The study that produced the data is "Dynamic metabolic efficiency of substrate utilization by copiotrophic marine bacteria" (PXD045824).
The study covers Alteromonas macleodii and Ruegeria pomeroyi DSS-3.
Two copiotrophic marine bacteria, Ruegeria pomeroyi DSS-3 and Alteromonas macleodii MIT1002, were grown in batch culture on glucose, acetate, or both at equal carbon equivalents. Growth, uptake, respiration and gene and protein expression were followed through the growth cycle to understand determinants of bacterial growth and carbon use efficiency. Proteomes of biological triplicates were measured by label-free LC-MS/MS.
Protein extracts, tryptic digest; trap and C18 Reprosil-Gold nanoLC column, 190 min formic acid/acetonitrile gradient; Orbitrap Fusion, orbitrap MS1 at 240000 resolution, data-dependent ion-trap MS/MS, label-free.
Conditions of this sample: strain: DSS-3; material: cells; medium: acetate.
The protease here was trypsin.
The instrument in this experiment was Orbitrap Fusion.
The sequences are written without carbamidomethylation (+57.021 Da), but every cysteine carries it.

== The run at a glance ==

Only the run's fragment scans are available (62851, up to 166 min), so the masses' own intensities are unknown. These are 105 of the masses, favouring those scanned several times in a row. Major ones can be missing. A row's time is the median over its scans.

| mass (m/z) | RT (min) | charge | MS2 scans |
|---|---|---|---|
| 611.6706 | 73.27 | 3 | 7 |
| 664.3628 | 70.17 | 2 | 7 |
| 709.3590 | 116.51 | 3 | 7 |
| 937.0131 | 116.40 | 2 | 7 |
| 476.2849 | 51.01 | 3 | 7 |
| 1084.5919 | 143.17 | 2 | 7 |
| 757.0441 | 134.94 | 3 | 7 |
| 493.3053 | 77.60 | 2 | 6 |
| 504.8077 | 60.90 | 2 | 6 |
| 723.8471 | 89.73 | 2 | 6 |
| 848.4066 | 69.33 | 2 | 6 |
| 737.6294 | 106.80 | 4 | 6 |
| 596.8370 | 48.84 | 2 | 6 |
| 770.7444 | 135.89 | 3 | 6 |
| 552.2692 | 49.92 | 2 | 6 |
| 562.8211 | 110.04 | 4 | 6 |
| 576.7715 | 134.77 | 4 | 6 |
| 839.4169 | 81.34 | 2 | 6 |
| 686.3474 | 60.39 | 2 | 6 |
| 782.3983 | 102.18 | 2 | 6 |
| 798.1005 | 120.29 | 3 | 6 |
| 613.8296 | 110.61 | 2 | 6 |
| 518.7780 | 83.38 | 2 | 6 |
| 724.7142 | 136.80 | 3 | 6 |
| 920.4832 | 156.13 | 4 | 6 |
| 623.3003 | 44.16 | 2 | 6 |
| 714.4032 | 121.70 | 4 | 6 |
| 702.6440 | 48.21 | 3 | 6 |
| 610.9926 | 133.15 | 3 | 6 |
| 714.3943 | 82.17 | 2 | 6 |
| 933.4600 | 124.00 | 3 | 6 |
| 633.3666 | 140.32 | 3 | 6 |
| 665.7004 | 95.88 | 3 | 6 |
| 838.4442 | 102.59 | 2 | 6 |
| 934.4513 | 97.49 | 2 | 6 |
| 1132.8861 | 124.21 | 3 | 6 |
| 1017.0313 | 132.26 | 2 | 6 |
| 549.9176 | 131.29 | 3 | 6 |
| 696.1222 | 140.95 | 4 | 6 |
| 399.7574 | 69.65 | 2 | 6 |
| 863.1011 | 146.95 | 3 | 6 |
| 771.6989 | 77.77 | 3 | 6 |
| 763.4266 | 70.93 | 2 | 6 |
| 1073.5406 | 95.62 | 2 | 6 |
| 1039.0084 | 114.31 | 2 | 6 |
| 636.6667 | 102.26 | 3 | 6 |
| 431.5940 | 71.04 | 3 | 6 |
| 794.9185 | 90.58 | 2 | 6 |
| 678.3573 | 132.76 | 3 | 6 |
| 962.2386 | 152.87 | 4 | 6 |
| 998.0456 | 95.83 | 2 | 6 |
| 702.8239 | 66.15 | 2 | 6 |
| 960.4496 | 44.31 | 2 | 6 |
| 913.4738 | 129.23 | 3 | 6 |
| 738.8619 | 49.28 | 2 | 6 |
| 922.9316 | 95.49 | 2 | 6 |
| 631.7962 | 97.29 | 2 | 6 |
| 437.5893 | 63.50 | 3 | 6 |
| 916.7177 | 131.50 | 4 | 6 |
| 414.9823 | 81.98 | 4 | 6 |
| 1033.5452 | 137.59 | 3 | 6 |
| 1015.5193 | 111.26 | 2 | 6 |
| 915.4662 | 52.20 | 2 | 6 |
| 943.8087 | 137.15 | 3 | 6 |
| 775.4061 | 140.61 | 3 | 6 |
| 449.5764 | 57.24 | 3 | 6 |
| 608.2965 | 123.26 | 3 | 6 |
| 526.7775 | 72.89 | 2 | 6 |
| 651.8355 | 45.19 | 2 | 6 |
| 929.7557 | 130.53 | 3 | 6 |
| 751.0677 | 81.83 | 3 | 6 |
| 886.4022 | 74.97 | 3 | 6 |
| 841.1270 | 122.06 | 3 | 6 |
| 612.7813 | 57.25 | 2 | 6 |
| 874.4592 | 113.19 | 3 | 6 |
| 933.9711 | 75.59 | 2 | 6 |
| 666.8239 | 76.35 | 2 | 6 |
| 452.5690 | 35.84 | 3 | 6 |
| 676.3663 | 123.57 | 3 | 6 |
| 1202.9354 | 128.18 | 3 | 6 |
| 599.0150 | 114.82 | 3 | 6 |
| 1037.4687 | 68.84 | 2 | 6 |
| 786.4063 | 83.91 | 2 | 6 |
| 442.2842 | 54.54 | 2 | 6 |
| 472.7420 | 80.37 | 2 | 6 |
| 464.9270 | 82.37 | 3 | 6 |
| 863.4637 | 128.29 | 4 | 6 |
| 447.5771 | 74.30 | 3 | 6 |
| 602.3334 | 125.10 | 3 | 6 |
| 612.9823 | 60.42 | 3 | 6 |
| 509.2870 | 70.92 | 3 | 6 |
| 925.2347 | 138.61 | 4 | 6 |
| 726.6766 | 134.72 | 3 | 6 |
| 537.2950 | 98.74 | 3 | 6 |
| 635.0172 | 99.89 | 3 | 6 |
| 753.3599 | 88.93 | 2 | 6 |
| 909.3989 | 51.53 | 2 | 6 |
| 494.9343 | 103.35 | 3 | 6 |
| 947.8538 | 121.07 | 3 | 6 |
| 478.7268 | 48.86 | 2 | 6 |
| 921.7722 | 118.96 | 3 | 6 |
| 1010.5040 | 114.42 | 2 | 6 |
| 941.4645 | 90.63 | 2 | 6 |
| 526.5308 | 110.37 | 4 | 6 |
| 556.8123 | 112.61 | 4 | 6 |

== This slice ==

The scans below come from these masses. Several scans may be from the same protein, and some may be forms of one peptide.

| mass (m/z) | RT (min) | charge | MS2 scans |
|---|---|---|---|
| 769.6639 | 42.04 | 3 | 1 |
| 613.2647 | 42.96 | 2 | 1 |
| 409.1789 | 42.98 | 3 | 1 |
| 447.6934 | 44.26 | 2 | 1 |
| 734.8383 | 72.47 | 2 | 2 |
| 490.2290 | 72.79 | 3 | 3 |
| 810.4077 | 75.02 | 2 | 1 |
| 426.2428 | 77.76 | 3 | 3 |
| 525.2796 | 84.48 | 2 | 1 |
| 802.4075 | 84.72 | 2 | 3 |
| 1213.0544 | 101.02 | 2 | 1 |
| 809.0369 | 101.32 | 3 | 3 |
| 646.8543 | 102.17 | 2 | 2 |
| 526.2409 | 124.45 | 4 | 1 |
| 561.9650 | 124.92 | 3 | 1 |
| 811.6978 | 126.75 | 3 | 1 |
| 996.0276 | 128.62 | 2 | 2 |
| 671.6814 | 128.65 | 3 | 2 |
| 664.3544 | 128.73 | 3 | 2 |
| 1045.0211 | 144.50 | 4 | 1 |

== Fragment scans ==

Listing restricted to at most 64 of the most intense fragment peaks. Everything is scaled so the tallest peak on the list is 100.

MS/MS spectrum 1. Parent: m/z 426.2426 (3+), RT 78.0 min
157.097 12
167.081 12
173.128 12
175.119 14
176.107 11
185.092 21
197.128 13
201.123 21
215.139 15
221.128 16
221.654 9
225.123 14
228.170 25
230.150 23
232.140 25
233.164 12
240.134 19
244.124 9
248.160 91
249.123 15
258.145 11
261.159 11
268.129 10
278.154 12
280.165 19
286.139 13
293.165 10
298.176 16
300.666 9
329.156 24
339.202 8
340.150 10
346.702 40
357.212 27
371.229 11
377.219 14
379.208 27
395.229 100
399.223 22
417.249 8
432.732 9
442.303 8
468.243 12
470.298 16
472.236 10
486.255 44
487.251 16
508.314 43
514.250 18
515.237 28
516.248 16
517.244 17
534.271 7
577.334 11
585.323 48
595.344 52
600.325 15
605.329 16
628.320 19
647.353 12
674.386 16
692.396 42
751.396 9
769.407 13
Sequence: VKELDPSIFTK 99%
Source protein: Lipoyl synthase (lipA, Q5LRM3)
Peaks accounted for: 248.16 is y2 | 395.23 is y3 | 508.31 is y4 | 595.34 is y5 | 298.18 is y5^2 | 692.40 is y6 | 346.70 is y6^2 | 228.17 is b2 | 357.21 is b3 | 470.30 is b4 | 585.32 is b5 | 293.17 is b5^2 | 769.41 is b7 | 230.15 is y2-H2O | 377.22 is y3-H2O | 577.33 is y5-H2O | 674.39 is y6-H2O | 339.20 is b3-H2O | 751.40 is b7-H2O | 442.30 is a4 | 157.10 is internal PS-CO | 167.08 is internal PS-H2O | 173.13 is internal SI-CO | 185.09 is internal PS | 201.12 is internal SI | 221.13 is internal FT-CO | 233.16 is internal IF-CO | 240.13 is internal KE-H2O | 249.12 is internal FT | 258.15 is internal KE | 261.16 is internal IF | 371.23 is internal KEL | 486.26 is internal KELD

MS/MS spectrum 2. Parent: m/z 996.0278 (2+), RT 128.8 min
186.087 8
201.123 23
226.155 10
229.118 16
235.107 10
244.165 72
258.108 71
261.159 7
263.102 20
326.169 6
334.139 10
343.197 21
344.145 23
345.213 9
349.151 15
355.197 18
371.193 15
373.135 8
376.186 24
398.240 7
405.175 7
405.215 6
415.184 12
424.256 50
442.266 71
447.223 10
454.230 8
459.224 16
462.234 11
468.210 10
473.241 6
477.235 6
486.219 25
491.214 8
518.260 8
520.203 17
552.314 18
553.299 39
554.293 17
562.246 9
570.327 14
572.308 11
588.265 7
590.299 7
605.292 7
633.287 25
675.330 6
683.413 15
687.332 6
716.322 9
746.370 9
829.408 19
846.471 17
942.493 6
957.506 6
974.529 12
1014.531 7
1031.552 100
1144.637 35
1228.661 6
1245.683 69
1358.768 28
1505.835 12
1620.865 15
Sequence: AADIDFLTIGQYLQPTPK 99%
Source protein: Lipoyl synthase (lipA, Q5LRM3)
Peaks accounted for: 244.17 is y2 | 345.21 is y3 | 442.27 is y4 | 570.33 is y5 | 683.41 is y6 | 846.47 is y7 | 974.53 is y8 | 1031.55 is y9 | 1144.64 is y10 | 1245.68 is y11 | 1358.77 is y12 | 1505.84 is y13 | 1620.87 is y14 | 258.11 is b3 | 371.19 is b4 | 486.22 is b5 | 633.29 is b6 | 746.37 is b7 | 226.16 is y2-H2O | 424.26 is y4-H2O | 552.31 is y5-H2O | 553.30 is y5-NH3 | 957.51 is y8-NH3 | 1014.53 is y9-NH3 | 1228.66 is y11-NH3 | 468.21 is b5-H2O | 829.41 is b8-H2O | 942.49 is b9-H2O | 343.20 is a4 | 605.29 is a6 | 186.09 is internal GQ | 201.12 is internal DI-CO | 229.12 is internal DI | 235.11 is internal DF-CO | 261.16 is internal FL | 263.10 is internal DF | 344.15 is internal DID | 349.15 is internal GQY | 376.19 is internal IDF | 405.22 is internal QYL | 415.18 is internal ADID | 462.23 is internal IGQY | 477.24 is internal DFLT | 491.21 is internal DIDF

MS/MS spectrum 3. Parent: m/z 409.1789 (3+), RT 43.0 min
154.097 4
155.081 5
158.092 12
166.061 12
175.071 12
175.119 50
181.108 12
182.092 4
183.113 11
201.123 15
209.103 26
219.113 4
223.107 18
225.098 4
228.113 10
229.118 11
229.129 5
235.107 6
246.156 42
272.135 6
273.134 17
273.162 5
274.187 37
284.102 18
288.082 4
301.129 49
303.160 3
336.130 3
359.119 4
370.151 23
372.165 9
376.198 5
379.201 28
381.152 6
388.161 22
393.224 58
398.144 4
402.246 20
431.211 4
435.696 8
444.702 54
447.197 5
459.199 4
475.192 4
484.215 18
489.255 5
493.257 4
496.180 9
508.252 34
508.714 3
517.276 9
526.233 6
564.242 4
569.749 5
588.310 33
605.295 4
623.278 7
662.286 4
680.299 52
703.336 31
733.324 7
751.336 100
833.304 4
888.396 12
Sequence: SSYHAGDDFAR 99%
Source protein: Lipoyl synthase (lipA, Q5LRM3)
Peaks accounted for: 175.12 is y1 | 246.16 is y2 | 393.22 is y3 | 508.25 is y4 | 623.28 is y5 | 680.30 is y6 | 751.34 is y7 | 888.40 is y8 | 444.70 is y8^2 | 526.23 is y9^2 | 569.75 is y10^2 | 175.07 is b2 | 475.19 is b4 | 833.30 is b8 | 158.09 is y1-NH3 | 229.13 is y2-NH3 | 376.20 is y3-NH3 | 662.29 is y6-H2O | 733.32 is y7-H2O | 435.70 is y8-H2O^2 | 447.20 is a4 | 181.11 is internal HA-CO | 209.10 is internal HA | 219.11 is internal FA | 273.13 is internal YH-CO | 288.08 is internal GDD | 301.13 is internal YH | 359.12 is internal AGDD | 370.15 is internal SYH-H2O | 372.17 is internal YHA | 381.15 is internal HAGD | 388.16 is internal SYH | 459.20 is internal SYHA

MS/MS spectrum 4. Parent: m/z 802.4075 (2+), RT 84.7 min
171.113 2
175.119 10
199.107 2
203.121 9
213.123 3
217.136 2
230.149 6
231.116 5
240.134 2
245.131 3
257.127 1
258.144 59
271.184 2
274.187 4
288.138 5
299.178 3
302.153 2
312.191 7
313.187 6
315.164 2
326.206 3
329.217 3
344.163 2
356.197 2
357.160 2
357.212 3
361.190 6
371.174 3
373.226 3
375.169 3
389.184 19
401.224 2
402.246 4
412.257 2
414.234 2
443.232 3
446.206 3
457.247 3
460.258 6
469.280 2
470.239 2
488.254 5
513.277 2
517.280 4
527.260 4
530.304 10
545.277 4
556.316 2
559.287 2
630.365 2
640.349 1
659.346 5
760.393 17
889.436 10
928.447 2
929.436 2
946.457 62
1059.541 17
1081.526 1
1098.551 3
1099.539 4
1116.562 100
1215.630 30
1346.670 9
Sequence: SGIMVGLGETEQQVR 99%
Source protein: Lipoyl synthase (lipA, Q5LRM3)
Peaks accounted for: 175.12 is y1 | 274.19 is y2 | 402.25 is y3 | 530.30 is y4 | 659.35 is y5 | 760.39 is y6 | 889.44 is y7 | 946.46 is y8 | 1059.54 is y9 | 1116.56 is y10 | 1215.63 is y11 | 1346.67 is y12 | 258.14 is b3 | 389.18 is b4 | 488.25 is b5 | 545.28 is b6 | 513.28 is y4-NH3 | 928.45 is y8-H2O | 929.44 is y8-NH3 | 1098.55 is y10-H2O | 1099.54 is y10-NH3 | 240.13 is b3-H2O | 371.17 is b4-H2O | 470.24 is b5-H2O | 527.26 is b6-H2O | 640.35 is b7-H2O | 230.15 is a3 | 361.19 is a4 | 460.26 is a5 | 517.28 is a6 | 171.11 is internal GI | 203.12 is internal MV-CO | 217.14 is internal IM-CO | 231.12 is internal MV | 245.13 is internal IM | 288.14 is internal MVG | 302.15 is internal GIM

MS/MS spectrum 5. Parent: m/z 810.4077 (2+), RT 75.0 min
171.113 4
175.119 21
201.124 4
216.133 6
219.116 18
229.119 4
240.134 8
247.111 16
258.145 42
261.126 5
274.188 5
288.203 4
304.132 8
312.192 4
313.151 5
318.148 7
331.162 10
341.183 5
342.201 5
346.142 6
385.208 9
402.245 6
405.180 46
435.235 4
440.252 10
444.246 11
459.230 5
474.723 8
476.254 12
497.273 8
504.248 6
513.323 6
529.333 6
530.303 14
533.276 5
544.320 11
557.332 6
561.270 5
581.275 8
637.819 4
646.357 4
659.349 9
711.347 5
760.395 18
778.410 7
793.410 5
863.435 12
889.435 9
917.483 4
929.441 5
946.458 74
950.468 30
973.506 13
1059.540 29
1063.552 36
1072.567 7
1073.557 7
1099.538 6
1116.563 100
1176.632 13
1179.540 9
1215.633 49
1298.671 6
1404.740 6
Against scan 4, the neutral mass is about 16.00 Da heavier. The peaks in common include scan 4's y4, y5, y6, y7, y8, y9, y10 and y11. Moved by the same mass: that scan's b4 to 405.18, b5 to 504.25, b6 to 561.27.
Sequence: SGIM[+15.9949]VGLGETEQQVR 99%
Source protein: Lipoyl synthase (lipA, Q5LRM3)
Peaks accounted for: 175.12 is y1 | 274.19 is y2 | 402.25 is y3 | 530.30 is y4 | 659.35 is y5 | 760.40 is y6 | 889.44 is y7 | 946.46 is y8 | 1059.54 is y9 | 1116.56 is y10 | 1215.63 is y11 | 258.15 is b3 | 405.18 is b4 | 504.25 is b5 | 561.27 is b6 | 1099.54 is y10-NH3 | 1298.67 is y12-CH4SO | 240.13 is b3-H2O | 341.18 is b4-CH4SO | 440.25 is b5-CH4SO | 497.27 is b6-CH4SO | 476.25 is a5 | 533.28 is a6 | 778.41 is precursor-CH4SO^2 | 171.11 is internal GI | 219.12 is internal M[+15.9949]V-CO | 247.11 is internal M[+15.9949]V | 261.13 is internal IM[+15.9949] | 304.13 is internal M[+15.9949]VG | 318.15 is internal GIM[+15.9949]

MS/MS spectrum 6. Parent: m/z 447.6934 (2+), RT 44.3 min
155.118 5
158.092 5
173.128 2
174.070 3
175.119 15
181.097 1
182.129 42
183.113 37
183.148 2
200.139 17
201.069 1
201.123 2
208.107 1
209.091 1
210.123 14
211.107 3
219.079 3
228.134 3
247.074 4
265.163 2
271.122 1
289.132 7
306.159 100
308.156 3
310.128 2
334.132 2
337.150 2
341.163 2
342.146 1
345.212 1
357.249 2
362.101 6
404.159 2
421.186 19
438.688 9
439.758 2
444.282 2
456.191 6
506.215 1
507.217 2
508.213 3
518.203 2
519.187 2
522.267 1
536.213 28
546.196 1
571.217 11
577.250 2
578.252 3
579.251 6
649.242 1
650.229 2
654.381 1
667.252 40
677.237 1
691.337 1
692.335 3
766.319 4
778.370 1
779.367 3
Sequence: QVMDDMR 99%
Source protein: Lipoyl synthase (lipA, Q5LRM3)
Peaks accounted for: 175.12 is y1 | 306.16 is y2 | 421.19 is y3 | 536.21 is y4 | 667.25 is y5 | 334.13 is y5^2 | 766.32 is y6 | 228.13 is b2 | 158.09 is y1-NH3 | 289.13 is y2-NH3 | 404.16 is y3-NH3 | 518.20 is y4-H2O | 519.19 is y4-NH3 | 649.24 is y5-H2O | 650.23 is y5-NH3 | 210.12 is b2-H2O | 211.11 is b2-NH3 | 341.16 is b3-H2O | 342.15 is b3-NH3 | 456.19 is b4-H2O | 571.22 is b5-H2O | 200.14 is a2 | 438.69 is precursor-H2O^2 | 219.08 is internal MD-CO | 247.07 is internal MD | 362.10 is internal MDD

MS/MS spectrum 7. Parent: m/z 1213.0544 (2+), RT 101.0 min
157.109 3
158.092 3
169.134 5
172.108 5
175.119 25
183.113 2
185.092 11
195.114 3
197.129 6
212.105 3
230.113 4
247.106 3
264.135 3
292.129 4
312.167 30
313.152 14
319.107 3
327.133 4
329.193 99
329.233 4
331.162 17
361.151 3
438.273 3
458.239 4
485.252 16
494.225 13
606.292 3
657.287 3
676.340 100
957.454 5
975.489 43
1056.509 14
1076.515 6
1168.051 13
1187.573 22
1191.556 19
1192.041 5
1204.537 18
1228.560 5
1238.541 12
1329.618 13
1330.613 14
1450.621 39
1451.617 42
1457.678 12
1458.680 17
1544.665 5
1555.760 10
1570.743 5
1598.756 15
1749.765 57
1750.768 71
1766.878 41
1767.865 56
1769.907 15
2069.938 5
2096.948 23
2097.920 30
Sequence: GCTFCNIATGRPDALDAFEPGR 90%
Source protein: Lipoyl synthase (lipA, Q5LRM3)
Peaks accounted for: 175.12 is y1 | 329.19 is y3 | 458.24 is y4 | 676.34 is y6 | 975.49 is y9 | 1187.57 is y11 | 319.11 is b3 | 1238.54 is b11 | 1450.62 is b13 | 1749.77 is b16 | 157.11 is y1-H2O | 158.09 is y1-NH3 | 312.17 is y3-NH3 | 1555.76 is y15-NH3 | 1204.54 is precursor-NH3^2 | 212.11 is internal ATG-H2O | 230.11 is internal ATG | 1451.62 is b13 13C | 1750.77 is b16 13C

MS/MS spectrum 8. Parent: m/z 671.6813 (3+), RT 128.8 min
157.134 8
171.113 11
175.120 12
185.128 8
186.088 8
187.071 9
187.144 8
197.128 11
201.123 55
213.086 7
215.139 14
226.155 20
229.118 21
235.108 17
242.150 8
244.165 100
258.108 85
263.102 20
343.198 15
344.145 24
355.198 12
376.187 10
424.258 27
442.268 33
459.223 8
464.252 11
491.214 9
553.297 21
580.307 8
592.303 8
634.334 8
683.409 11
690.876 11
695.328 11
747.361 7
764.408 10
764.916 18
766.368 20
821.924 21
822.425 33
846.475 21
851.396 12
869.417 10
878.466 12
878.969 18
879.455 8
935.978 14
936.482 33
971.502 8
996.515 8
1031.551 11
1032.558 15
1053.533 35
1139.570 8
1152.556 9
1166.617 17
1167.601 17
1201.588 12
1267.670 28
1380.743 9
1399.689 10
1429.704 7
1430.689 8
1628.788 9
Sequence: not identified

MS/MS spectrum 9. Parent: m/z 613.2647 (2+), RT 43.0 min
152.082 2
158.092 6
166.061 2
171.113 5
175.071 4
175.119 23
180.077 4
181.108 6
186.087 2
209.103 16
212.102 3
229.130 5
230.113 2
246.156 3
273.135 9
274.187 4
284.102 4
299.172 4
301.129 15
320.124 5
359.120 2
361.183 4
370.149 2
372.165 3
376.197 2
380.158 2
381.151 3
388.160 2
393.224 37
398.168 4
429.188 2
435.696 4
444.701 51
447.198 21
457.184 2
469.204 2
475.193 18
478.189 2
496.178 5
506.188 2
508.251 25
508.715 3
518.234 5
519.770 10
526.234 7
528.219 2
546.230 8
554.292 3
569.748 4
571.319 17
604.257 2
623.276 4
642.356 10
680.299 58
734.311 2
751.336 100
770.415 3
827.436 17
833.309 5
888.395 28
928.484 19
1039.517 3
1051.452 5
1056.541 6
Same neutral mass as scan 3, in a different charge state and at about the same time. Shared peaks include scan 3's y4, y5, y6, y7, y8, y8^2, y9^2 and y10^2.
Sequence: SSYHAGDDFAR 99%
Source protein: Lipoyl synthase (lipA, Q5LRM3)
Peaks accounted for: 175.12 is y1 | 246.16 is y2 | 393.22 is y3 | 508.25 is y4 | 623.28 is y5 | 680.30 is y6 | 751.34 is y7 | 888.40 is y8 | 444.70 is y8^2 | 1051.45 is y9 | 526.23 is y9^2 | 569.75 is y10^2 | 175.07 is b2 | 475.19 is b4 | 546.23 is b5 | 833.31 is b8 | 158.09 is y1-NH3 | 229.13 is y2-NH3 | 376.20 is y3-NH3 | 734.31 is y7-NH3 | 435.70 is y8-H2O^2 | 320.12 is b3-H2O | 457.18 is b4-H2O | 528.22 is b5-H2O | 447.20 is a4 | 518.23 is a5 | 604.26 is precursor-H2O^2 | 181.11 is internal HA-CO | 209.10 is internal HA | 273.14 is internal YH-CO | 301.13 is internal YH | 359.12 is internal AGDD | 370.15 is internal SYH-H2O | 372.17 is internal YHA | 381.15 is internal HAGD | 388.16 is internal SYH | 429.19 is internal YHAG
Likely interfering peptide: AVQTGQAPIGER (2+, m/z 613.83): 171.11 is b2 | 299.17 is b3 | 361.18 is y3 | 571.32 is y5 | 642.36 is y6 | 770.42 is y7 | 827.44 is y8 | 928.48 is y9 | 1056.54 is y10

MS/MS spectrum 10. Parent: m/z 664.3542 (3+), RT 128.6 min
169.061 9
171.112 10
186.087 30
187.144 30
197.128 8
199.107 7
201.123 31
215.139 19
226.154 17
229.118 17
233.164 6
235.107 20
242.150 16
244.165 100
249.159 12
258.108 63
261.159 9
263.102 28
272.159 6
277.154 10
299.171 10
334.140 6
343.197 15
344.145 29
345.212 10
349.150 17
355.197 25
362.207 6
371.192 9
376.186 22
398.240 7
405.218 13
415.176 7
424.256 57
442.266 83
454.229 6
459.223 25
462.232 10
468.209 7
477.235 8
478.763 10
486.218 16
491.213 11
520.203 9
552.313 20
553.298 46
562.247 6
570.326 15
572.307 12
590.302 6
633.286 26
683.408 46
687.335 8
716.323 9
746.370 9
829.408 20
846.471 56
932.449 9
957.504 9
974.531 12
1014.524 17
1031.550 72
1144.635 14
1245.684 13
Same neutral mass as scan 2, in a different charge state and at about the same time. The peaks in common include scan 2's y4, y5, y6, y7, y8, y9, y10 and y11.
Sequence: AADIDFLTIGQYLQPTPK 99%
Source protein: Lipoyl synthase (lipA, Q5LRM3)
Peaks accounted for: 244.17 is y2 | 345.21 is y3 | 442.27 is y4 | 570.33 is y5 | 683.41 is y6 | 846.47 is y7 | 974.53 is y8 | 1031.55 is y9 | 1144.64 is y10 | 1245.68 is y11 | 258.11 is b3 | 371.19 is b4 | 486.22 is b5 | 633.29 is b6 | 746.37 is b7 | 226.15 is y2-H2O | 424.26 is y4-H2O | 552.31 is y5-H2O | 553.30 is y5-NH3 | 277.15 is y5-NH3^2 | 957.50 is y8-NH3 | 478.76 is y8-H2O^2 | 1014.52 is y9-NH3 | 468.21 is b5-H2O | 829.41 is b8-H2O | 343.20 is a4 | 171.11 is internal IG | 186.09 is internal GQ | 187.14 is internal LT-CO | 197.13 is internal LT-H2O | 199.11 is internal PT | 201.12 is internal DI-CO | 215.14 is internal LT | 229.12 is internal DI | 233.16 is internal FL-CO | 235.11 is internal DF-CO | 242.15 is internal LQ | 261.16 is internal FL | 263.10 is internal DF | 272.16 is internal TIG | 299.17 is internal IGQ | 344.15 is internal DID | 349.15 is internal GQY | 362.21 is internal FLT | 376.19 is internal IDF | 462.23 is internal IGQY | 477.24 is internal DFLT | 491.21 is internal DIDF

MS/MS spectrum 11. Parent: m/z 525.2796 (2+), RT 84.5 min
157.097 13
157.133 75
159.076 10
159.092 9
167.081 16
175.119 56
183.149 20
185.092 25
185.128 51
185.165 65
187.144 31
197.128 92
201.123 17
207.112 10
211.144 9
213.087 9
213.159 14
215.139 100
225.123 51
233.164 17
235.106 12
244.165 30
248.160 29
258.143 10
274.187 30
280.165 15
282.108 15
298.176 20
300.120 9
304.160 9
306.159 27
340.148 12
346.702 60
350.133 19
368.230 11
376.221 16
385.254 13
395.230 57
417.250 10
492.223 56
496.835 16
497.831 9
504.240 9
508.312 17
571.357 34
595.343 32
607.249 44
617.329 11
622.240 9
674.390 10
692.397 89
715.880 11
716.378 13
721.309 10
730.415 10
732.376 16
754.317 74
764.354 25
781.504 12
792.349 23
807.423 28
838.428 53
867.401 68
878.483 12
Compared with scan 1, this peptide measures about 227.16 Da lighter. Shared peaks include that scan's y2, y3, y4, y5, y5^2, y6 and y6^2.
Sequence: ELDPSIFTK 99%
Source protein: Lipoyl synthase (lipA, Q5LRM3)
Peaks accounted for: 248.16 is y2 | 395.23 is y3 | 508.31 is y4 | 595.34 is y5 | 298.18 is y5^2 | 692.40 is y6 | 346.70 is y6^2 | 807.42 is y7 | 674.39 is y6-H2O | 225.12 is b2-H2O | 340.15 is b3-H2O | 215.14 is a2 | 282.11 is internal DPS-H2O | 300.12 is internal DPS

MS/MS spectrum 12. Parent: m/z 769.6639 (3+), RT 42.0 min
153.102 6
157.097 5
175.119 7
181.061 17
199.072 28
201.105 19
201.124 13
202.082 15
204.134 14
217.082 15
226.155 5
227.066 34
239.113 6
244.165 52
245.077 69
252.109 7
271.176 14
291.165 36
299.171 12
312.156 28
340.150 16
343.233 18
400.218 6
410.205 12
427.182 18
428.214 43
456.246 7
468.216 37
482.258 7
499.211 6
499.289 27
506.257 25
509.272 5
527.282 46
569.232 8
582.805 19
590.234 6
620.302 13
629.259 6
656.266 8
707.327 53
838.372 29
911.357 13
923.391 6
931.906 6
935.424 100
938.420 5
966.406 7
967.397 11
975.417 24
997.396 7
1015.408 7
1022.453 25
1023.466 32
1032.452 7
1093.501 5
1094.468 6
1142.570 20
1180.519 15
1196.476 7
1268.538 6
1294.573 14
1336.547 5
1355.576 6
Sequence: EDISNSETHNSASPMSNSQSGK 99%
Source protein: Lipoprotein, putative (SPO1226, Q5LU32)
Peaks accounted for: 204.13 is y2 | 291.17 is y3 | 506.26 is y5 | 620.30 is y6 | 707.33 is y7 | 838.37 is y8 | 935.42 is y9 | 468.22 is y9^2 | 1022.45 is y10 | 1093.50 is y11 | 1180.52 is y12 | 1294.57 is y13 | 931.91 is y18^2 | 975.42 is y19^2 | 245.08 is b2 | 923.39 is y18-NH3^2 | 966.41 is y19-H2O^2 | 227.07 is b2-H2O | 340.15 is b3-H2O | 427.18 is b4-H2O | 1196.48 is b11-H2O | 217.08 is a2 | 201.12 is internal IS | 202.08 is internal SN | 239.11 is internal TH | 252.11 is internal HN

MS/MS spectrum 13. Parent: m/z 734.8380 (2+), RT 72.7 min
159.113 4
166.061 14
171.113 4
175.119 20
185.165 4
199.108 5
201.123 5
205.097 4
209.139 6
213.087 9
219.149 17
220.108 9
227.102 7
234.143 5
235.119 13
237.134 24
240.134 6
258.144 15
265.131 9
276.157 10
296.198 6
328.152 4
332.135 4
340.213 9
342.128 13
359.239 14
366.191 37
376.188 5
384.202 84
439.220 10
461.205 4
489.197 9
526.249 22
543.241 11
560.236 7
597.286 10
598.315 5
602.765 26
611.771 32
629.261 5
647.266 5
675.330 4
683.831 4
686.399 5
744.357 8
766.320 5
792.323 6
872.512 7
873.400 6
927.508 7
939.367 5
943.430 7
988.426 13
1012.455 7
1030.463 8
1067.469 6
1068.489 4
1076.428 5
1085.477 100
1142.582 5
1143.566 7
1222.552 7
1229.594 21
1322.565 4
Sequence: FVHPDEFASYEK 99%
Source protein: Lipoyl synthase (lipA, Q5LRM3)
Peaks accounted for: 276.16 is y2 | 439.22 is y3 | 526.25 is y4 | 597.29 is y5 | 744.36 is y6 | 873.40 is y7 | 988.43 is y8 | 1085.48 is y9 | 543.24 is y9^2 | 611.77 is y10^2 | 384.20 is b3 | 943.43 is b8 | 1030.46 is b9 | 1322.57 is b11 | 258.14 is y2-H2O | 1067.47 is y9-H2O | 602.77 is y10-H2O^2 | 366.19 is b3-H2O | 1012.46 is b9-H2O | 219.15 is a2 | 209.14 is internal VH-CO | 213.09 is internal PD | 235.12 is internal HP | 237.13 is internal VH | 342.13 is internal PDE | 489.20 is internal PDEF | 560.24 is internal PDEFA | 647.27 is internal PDEFAS

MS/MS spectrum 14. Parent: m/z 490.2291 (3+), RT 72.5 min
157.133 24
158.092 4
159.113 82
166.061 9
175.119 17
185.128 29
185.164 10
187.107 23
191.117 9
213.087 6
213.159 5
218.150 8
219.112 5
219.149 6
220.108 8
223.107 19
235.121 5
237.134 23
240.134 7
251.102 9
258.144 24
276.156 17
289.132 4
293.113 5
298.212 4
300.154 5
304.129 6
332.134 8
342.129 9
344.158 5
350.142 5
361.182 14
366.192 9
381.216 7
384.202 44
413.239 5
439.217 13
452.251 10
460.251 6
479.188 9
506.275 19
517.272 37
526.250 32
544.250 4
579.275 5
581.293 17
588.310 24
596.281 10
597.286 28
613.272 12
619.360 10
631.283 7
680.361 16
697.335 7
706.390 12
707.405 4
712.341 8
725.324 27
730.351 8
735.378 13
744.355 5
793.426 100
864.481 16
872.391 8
Same neutral mass as scan 13, at another charge and at about the same time. Recurring here: scan 13's b3, y2, y3, y4, y5 and y6.
Sequence: FVHPDEFASYEK 99%
Source protein: Lipoyl synthase (lipA, Q5LRM3)
Peaks accounted for: 276.16 is y2 | 439.22 is y3 | 526.25 is y4 | 597.29 is y5 | 744.36 is y6 | 384.20 is b3 | 596.28 is b5 | 725.32 is b6 | 872.39 is b7 | 258.14 is y2-H2O | 579.28 is y5-H2O | 366.19 is b3-H2O | 219.15 is a2 | 342.13 is internal PDE | 479.19 is internal HPDE
Likely interfering peptide: IALVEAYAK (2+, m/z 489.29): 185.13 is b2 | 218.15 is y2 | 298.21 is b3 | 381.22 is y3 | 452.25 is y4 | 581.29 is y5 | 680.36 is y6 | 864.48 is y8

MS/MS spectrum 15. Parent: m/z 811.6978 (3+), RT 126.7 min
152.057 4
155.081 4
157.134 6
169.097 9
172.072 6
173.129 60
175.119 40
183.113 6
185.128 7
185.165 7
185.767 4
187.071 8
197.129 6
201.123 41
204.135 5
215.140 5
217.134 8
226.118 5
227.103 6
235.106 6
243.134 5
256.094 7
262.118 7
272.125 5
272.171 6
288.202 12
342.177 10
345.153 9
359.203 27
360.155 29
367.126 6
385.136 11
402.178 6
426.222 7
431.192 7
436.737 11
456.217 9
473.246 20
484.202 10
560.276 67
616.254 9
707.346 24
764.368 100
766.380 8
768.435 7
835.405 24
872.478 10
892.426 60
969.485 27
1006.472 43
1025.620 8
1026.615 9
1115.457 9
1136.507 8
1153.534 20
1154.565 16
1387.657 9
Sequence: SLADDNPFDASFFNGAGFSNPSR 99%
Source protein: Lipoprotein, putative (SPO1226, Q5LU32)
Peaks accounted for: 175.12 is y1 | 359.20 is y3 | 473.25 is y4 | 560.28 is y5 | 707.35 is y6 | 764.37 is y7 | 835.41 is y8 | 892.43 is y9 | 1006.47 is y10 | 1153.53 is y11 | 201.12 is b2 | 616.25 is b6 | 342.18 is y3-NH3 | 456.22 is y4-NH3 | 1136.51 is y11-NH3 | 183.11 is b2-H2O | 484.20 is b5-H2O | 1115.46 is b11-H2O | 173.13 is a2 | 157.13 is internal LA-CO | 172.07 is internal NG | 185.13 is internal LA | 187.07 is internal AD | 235.11 is internal SF | 262.12 is internal FN | 360.16 is internal PFD | 431.19 is internal PFDA

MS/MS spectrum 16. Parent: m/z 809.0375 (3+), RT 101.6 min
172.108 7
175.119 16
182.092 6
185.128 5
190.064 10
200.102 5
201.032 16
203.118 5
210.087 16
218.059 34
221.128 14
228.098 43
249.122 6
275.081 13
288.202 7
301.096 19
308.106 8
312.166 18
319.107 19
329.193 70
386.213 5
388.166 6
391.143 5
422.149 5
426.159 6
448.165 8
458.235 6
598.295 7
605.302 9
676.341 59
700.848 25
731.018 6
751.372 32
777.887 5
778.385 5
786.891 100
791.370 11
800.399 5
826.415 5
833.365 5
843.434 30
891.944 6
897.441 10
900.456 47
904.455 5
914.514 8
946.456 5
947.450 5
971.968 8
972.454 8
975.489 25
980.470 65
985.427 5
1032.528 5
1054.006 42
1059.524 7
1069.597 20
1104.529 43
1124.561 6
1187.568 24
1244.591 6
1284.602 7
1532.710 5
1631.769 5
The same neutral mass as scan 7, at another charge. Shared peaks include scan 7's b3, y1, y3, y4, y6, y9 and y11.
Sequence: GCTFCNIATGRPDALDAFEPGR 99%
Source protein: Lipoyl synthase (lipA, Q5LRM3)
Peaks accounted for: 175.12 is y1 | 329.19 is y3 | 458.24 is y4 | 605.30 is y5 | 676.34 is y6 | 791.37 is y7 | 904.46 is y8 | 975.49 is y9 | 1187.57 is y11 | 700.85 is y13^2 | 751.37 is y14^2 | 786.89 is y15^2 | 843.43 is y16^2 | 900.46 is y17^2 | 980.47 is y18^2 | 1054.01 is y19^2 | 1104.53 is y20^2 | 218.06 is b2 | 319.11 is b3 | 312.17 is y3-NH3 | 777.89 is y15-H2O^2 | 778.39 is y15-NH3^2 | 891.94 is y17-NH3^2 | 301.10 is b3-H2O | 448.17 is b4-H2O | 190.06 is a2 | 185.13 is internal IA | 221.13 is internal TF-CO | 249.12 is internal TF | 275.08 is internal CN | 308.11 is internal FC | 386.21 is internal ATGR | 388.17 is internal CNI | 422.15 is internal FCN

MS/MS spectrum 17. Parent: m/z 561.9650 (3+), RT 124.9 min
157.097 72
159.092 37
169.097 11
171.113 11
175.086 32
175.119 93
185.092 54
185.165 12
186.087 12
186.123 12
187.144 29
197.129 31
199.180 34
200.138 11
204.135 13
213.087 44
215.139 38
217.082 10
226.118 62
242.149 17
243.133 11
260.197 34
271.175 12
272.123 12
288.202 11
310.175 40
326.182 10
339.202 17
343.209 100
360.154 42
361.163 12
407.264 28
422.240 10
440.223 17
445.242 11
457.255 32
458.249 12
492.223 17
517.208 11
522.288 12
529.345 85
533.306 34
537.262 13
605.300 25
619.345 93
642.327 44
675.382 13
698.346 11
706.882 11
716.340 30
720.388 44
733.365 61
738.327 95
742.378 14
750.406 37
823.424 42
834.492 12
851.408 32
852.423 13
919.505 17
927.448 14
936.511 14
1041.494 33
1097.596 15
Sequence: SPSTTIEILTPDFLK + a sodium ion in place of a proton (+21.982 Da) (site open) 90%
Source protein: Lipoyl synthase (lipA, Q5LRM3)
Peaks accounted for: 260.20 is y2 | 407.26 is y3 | 204.14 is y3^2 | 522.29 is y4 | 619.35 is y5 | 310.18 is y5^2 | 720.39 is y6 | 1097.60 is y9 | 706.88 is y12^2 | 750.41 is y13^2 | 185.09 is b2 | 272.12 is b3 | 738.33 is b7 | 851.41 is b8 | 157.10 is a2 | 360.15 is internal PDF

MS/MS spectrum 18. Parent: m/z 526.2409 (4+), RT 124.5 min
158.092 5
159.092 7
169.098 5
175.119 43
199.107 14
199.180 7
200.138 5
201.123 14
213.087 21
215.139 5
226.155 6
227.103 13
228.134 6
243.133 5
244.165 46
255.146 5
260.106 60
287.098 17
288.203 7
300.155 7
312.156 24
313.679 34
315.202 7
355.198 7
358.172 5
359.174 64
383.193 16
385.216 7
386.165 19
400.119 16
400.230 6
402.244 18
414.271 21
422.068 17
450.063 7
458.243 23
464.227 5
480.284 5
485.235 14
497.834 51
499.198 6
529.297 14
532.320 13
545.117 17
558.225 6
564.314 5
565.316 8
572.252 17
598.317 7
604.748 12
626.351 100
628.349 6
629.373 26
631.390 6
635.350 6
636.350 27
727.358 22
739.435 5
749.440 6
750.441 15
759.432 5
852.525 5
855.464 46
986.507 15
Sequence: none found
A peptide near this m/z would explain some peaks: DGNVVIELLPDVAPK (3+, m/z 526.96): 244.17 is y2 | 287.10 is b3 | 315.20 is y3 | 386.17 is b4 | 414.27 is y4 | 485.24 is b5 | 529.30 is y5 | 598.32 is b6 | 626.35 is y6 | 727.36 is b7 | 739.44 is y7 | 852.53 is y8

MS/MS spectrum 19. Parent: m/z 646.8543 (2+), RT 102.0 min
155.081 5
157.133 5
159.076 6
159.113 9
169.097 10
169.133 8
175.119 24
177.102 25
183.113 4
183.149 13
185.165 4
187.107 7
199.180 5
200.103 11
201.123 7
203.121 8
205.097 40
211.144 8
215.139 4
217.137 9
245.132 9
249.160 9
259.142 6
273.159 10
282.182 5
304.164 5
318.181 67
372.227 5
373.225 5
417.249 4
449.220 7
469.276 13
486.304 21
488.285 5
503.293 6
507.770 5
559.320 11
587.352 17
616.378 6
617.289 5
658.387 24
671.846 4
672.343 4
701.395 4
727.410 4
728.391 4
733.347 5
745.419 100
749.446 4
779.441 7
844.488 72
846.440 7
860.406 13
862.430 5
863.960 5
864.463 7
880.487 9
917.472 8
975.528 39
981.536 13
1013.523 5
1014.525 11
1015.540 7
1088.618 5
Sequence: GFLMVSATPLTR 99%
Source protein: Lipoyl synthase (lipA, Q5LRM3)
Peaks accounted for: 175.12 is y1 | 486.30 is y4 | 587.35 is y5 | 658.39 is y6 | 745.42 is y7 | 844.49 is y8 | 975.53 is y9 | 1088.62 is y10 | 205.10 is b2 | 318.18 is b3 | 449.22 is b4 | 259.14 is y2-NH3 | 372.23 is y3-NH3 | 469.28 is y4-NH3 | 727.41 is y7-H2O | 728.39 is y7-NH3 | 177.10 is a2 | 159.08 is internal SA | 159.11 is internal VS-CO | 169.10 is internal VS-H2O | 183.15 is internal PL-CO | 187.11 is internal VS | 211.14 is internal PL | 215.14 is internal LT | 217.14 is internal LM-CO | 245.13 is internal LM

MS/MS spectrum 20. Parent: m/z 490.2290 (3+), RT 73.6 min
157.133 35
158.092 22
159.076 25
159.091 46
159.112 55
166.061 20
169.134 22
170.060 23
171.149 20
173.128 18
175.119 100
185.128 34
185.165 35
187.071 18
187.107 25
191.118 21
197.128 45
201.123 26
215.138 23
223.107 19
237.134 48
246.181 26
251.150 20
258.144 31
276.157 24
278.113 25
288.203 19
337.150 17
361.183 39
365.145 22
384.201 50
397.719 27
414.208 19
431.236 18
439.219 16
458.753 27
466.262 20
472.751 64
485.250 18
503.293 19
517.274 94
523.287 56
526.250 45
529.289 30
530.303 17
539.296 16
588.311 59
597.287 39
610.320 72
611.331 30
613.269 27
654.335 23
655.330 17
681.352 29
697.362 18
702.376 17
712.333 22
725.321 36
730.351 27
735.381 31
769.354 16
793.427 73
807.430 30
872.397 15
Same precursor as scan 14. Recurring here: scan 14's b3, b6, b7, y2, y3, y4 and y5.
Sequence: FVHPDEFASYEK 90%
Source protein: Lipoyl synthase (lipA, Q5LRM3)
Peaks accounted for: 276.16 is y2 | 439.22 is y3 | 526.25 is y4 | 597.29 is y5 | 384.20 is b3 | 725.32 is b6 | 872.40 is b7 | 258.14 is y2-H2O

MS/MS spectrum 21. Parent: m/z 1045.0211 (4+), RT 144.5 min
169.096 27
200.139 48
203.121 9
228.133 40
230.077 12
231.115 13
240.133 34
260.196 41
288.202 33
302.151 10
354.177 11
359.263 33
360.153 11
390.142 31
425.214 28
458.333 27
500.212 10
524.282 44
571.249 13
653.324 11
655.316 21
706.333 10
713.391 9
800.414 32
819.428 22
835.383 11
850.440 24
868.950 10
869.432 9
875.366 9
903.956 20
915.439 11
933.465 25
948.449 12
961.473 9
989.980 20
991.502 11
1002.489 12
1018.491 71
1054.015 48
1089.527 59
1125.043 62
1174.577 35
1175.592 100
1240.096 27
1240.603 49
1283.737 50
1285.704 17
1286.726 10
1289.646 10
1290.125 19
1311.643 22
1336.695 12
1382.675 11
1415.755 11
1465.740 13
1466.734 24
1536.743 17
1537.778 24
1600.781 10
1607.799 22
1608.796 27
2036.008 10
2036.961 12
Sequence: unknown

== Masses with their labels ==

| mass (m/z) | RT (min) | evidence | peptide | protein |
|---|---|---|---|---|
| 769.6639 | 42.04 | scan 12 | EDISNSETHNSASPMSNSQSGK | Lipoprotein, putative (Q5LU32) |
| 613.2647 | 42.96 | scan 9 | SSYHAGDDFAR | lipA |
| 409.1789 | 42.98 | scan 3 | SSYHAGDDFAR | lipA |
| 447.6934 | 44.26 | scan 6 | QVMDDMR | lipA |
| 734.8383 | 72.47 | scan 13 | FVHPDEFASYEK | lipA |
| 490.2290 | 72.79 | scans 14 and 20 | FVHPDEFASYEK | lipA |
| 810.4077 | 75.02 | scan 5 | SGIM[+15.9949]VGLGETEQQVR | lipA |
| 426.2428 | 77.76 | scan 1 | VKELDPSIFTK | lipA |
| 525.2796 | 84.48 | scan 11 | ELDPSIFTK | lipA |
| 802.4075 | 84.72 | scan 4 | SGIMVGLGETEQQVR | lipA |
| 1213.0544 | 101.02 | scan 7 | GCTFCNIATGRPDALDAFEPGR | lipA |
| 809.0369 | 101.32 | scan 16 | GCTFCNIATGRPDALDAFEPGR | lipA |
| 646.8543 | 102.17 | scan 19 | GFLMVSATPLTR | lipA |
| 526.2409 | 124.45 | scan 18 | no label | - |
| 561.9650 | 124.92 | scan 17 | SPSTTIEILTPDFLK, carrying a sodium ion in place of a proton (+21.982 Da) at an undetermined site | lipA |
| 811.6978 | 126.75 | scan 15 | SLADDNPFDASFFNGAGFSNPSR | Lipoprotein, putative (Q5LU32) |
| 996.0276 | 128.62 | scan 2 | AADIDFLTIGQYLQPTPK | lipA |
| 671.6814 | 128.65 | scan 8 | no label | - |
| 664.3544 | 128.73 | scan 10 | AADIDFLTIGQYLQPTPK | lipA |
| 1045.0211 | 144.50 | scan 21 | no label | - |

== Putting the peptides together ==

- Scans 1, 2, 3, 4, 5, 6, 7, 9, 10, 11, 13, 14, 16, 17, 19 and 20: 10 peptides of Lipoyl synthase (lipA, Q5LRM3). These scans cover residues 84-105, 147-161, 208-258, 265-276 and 282-304 of its 316 residues.
- Scans 12 and 15: 2 peptides of Lipoprotein, putative (SPO1226, Q5LU32). These scans cover residues 22-43 and 76-98 of its 448 residues.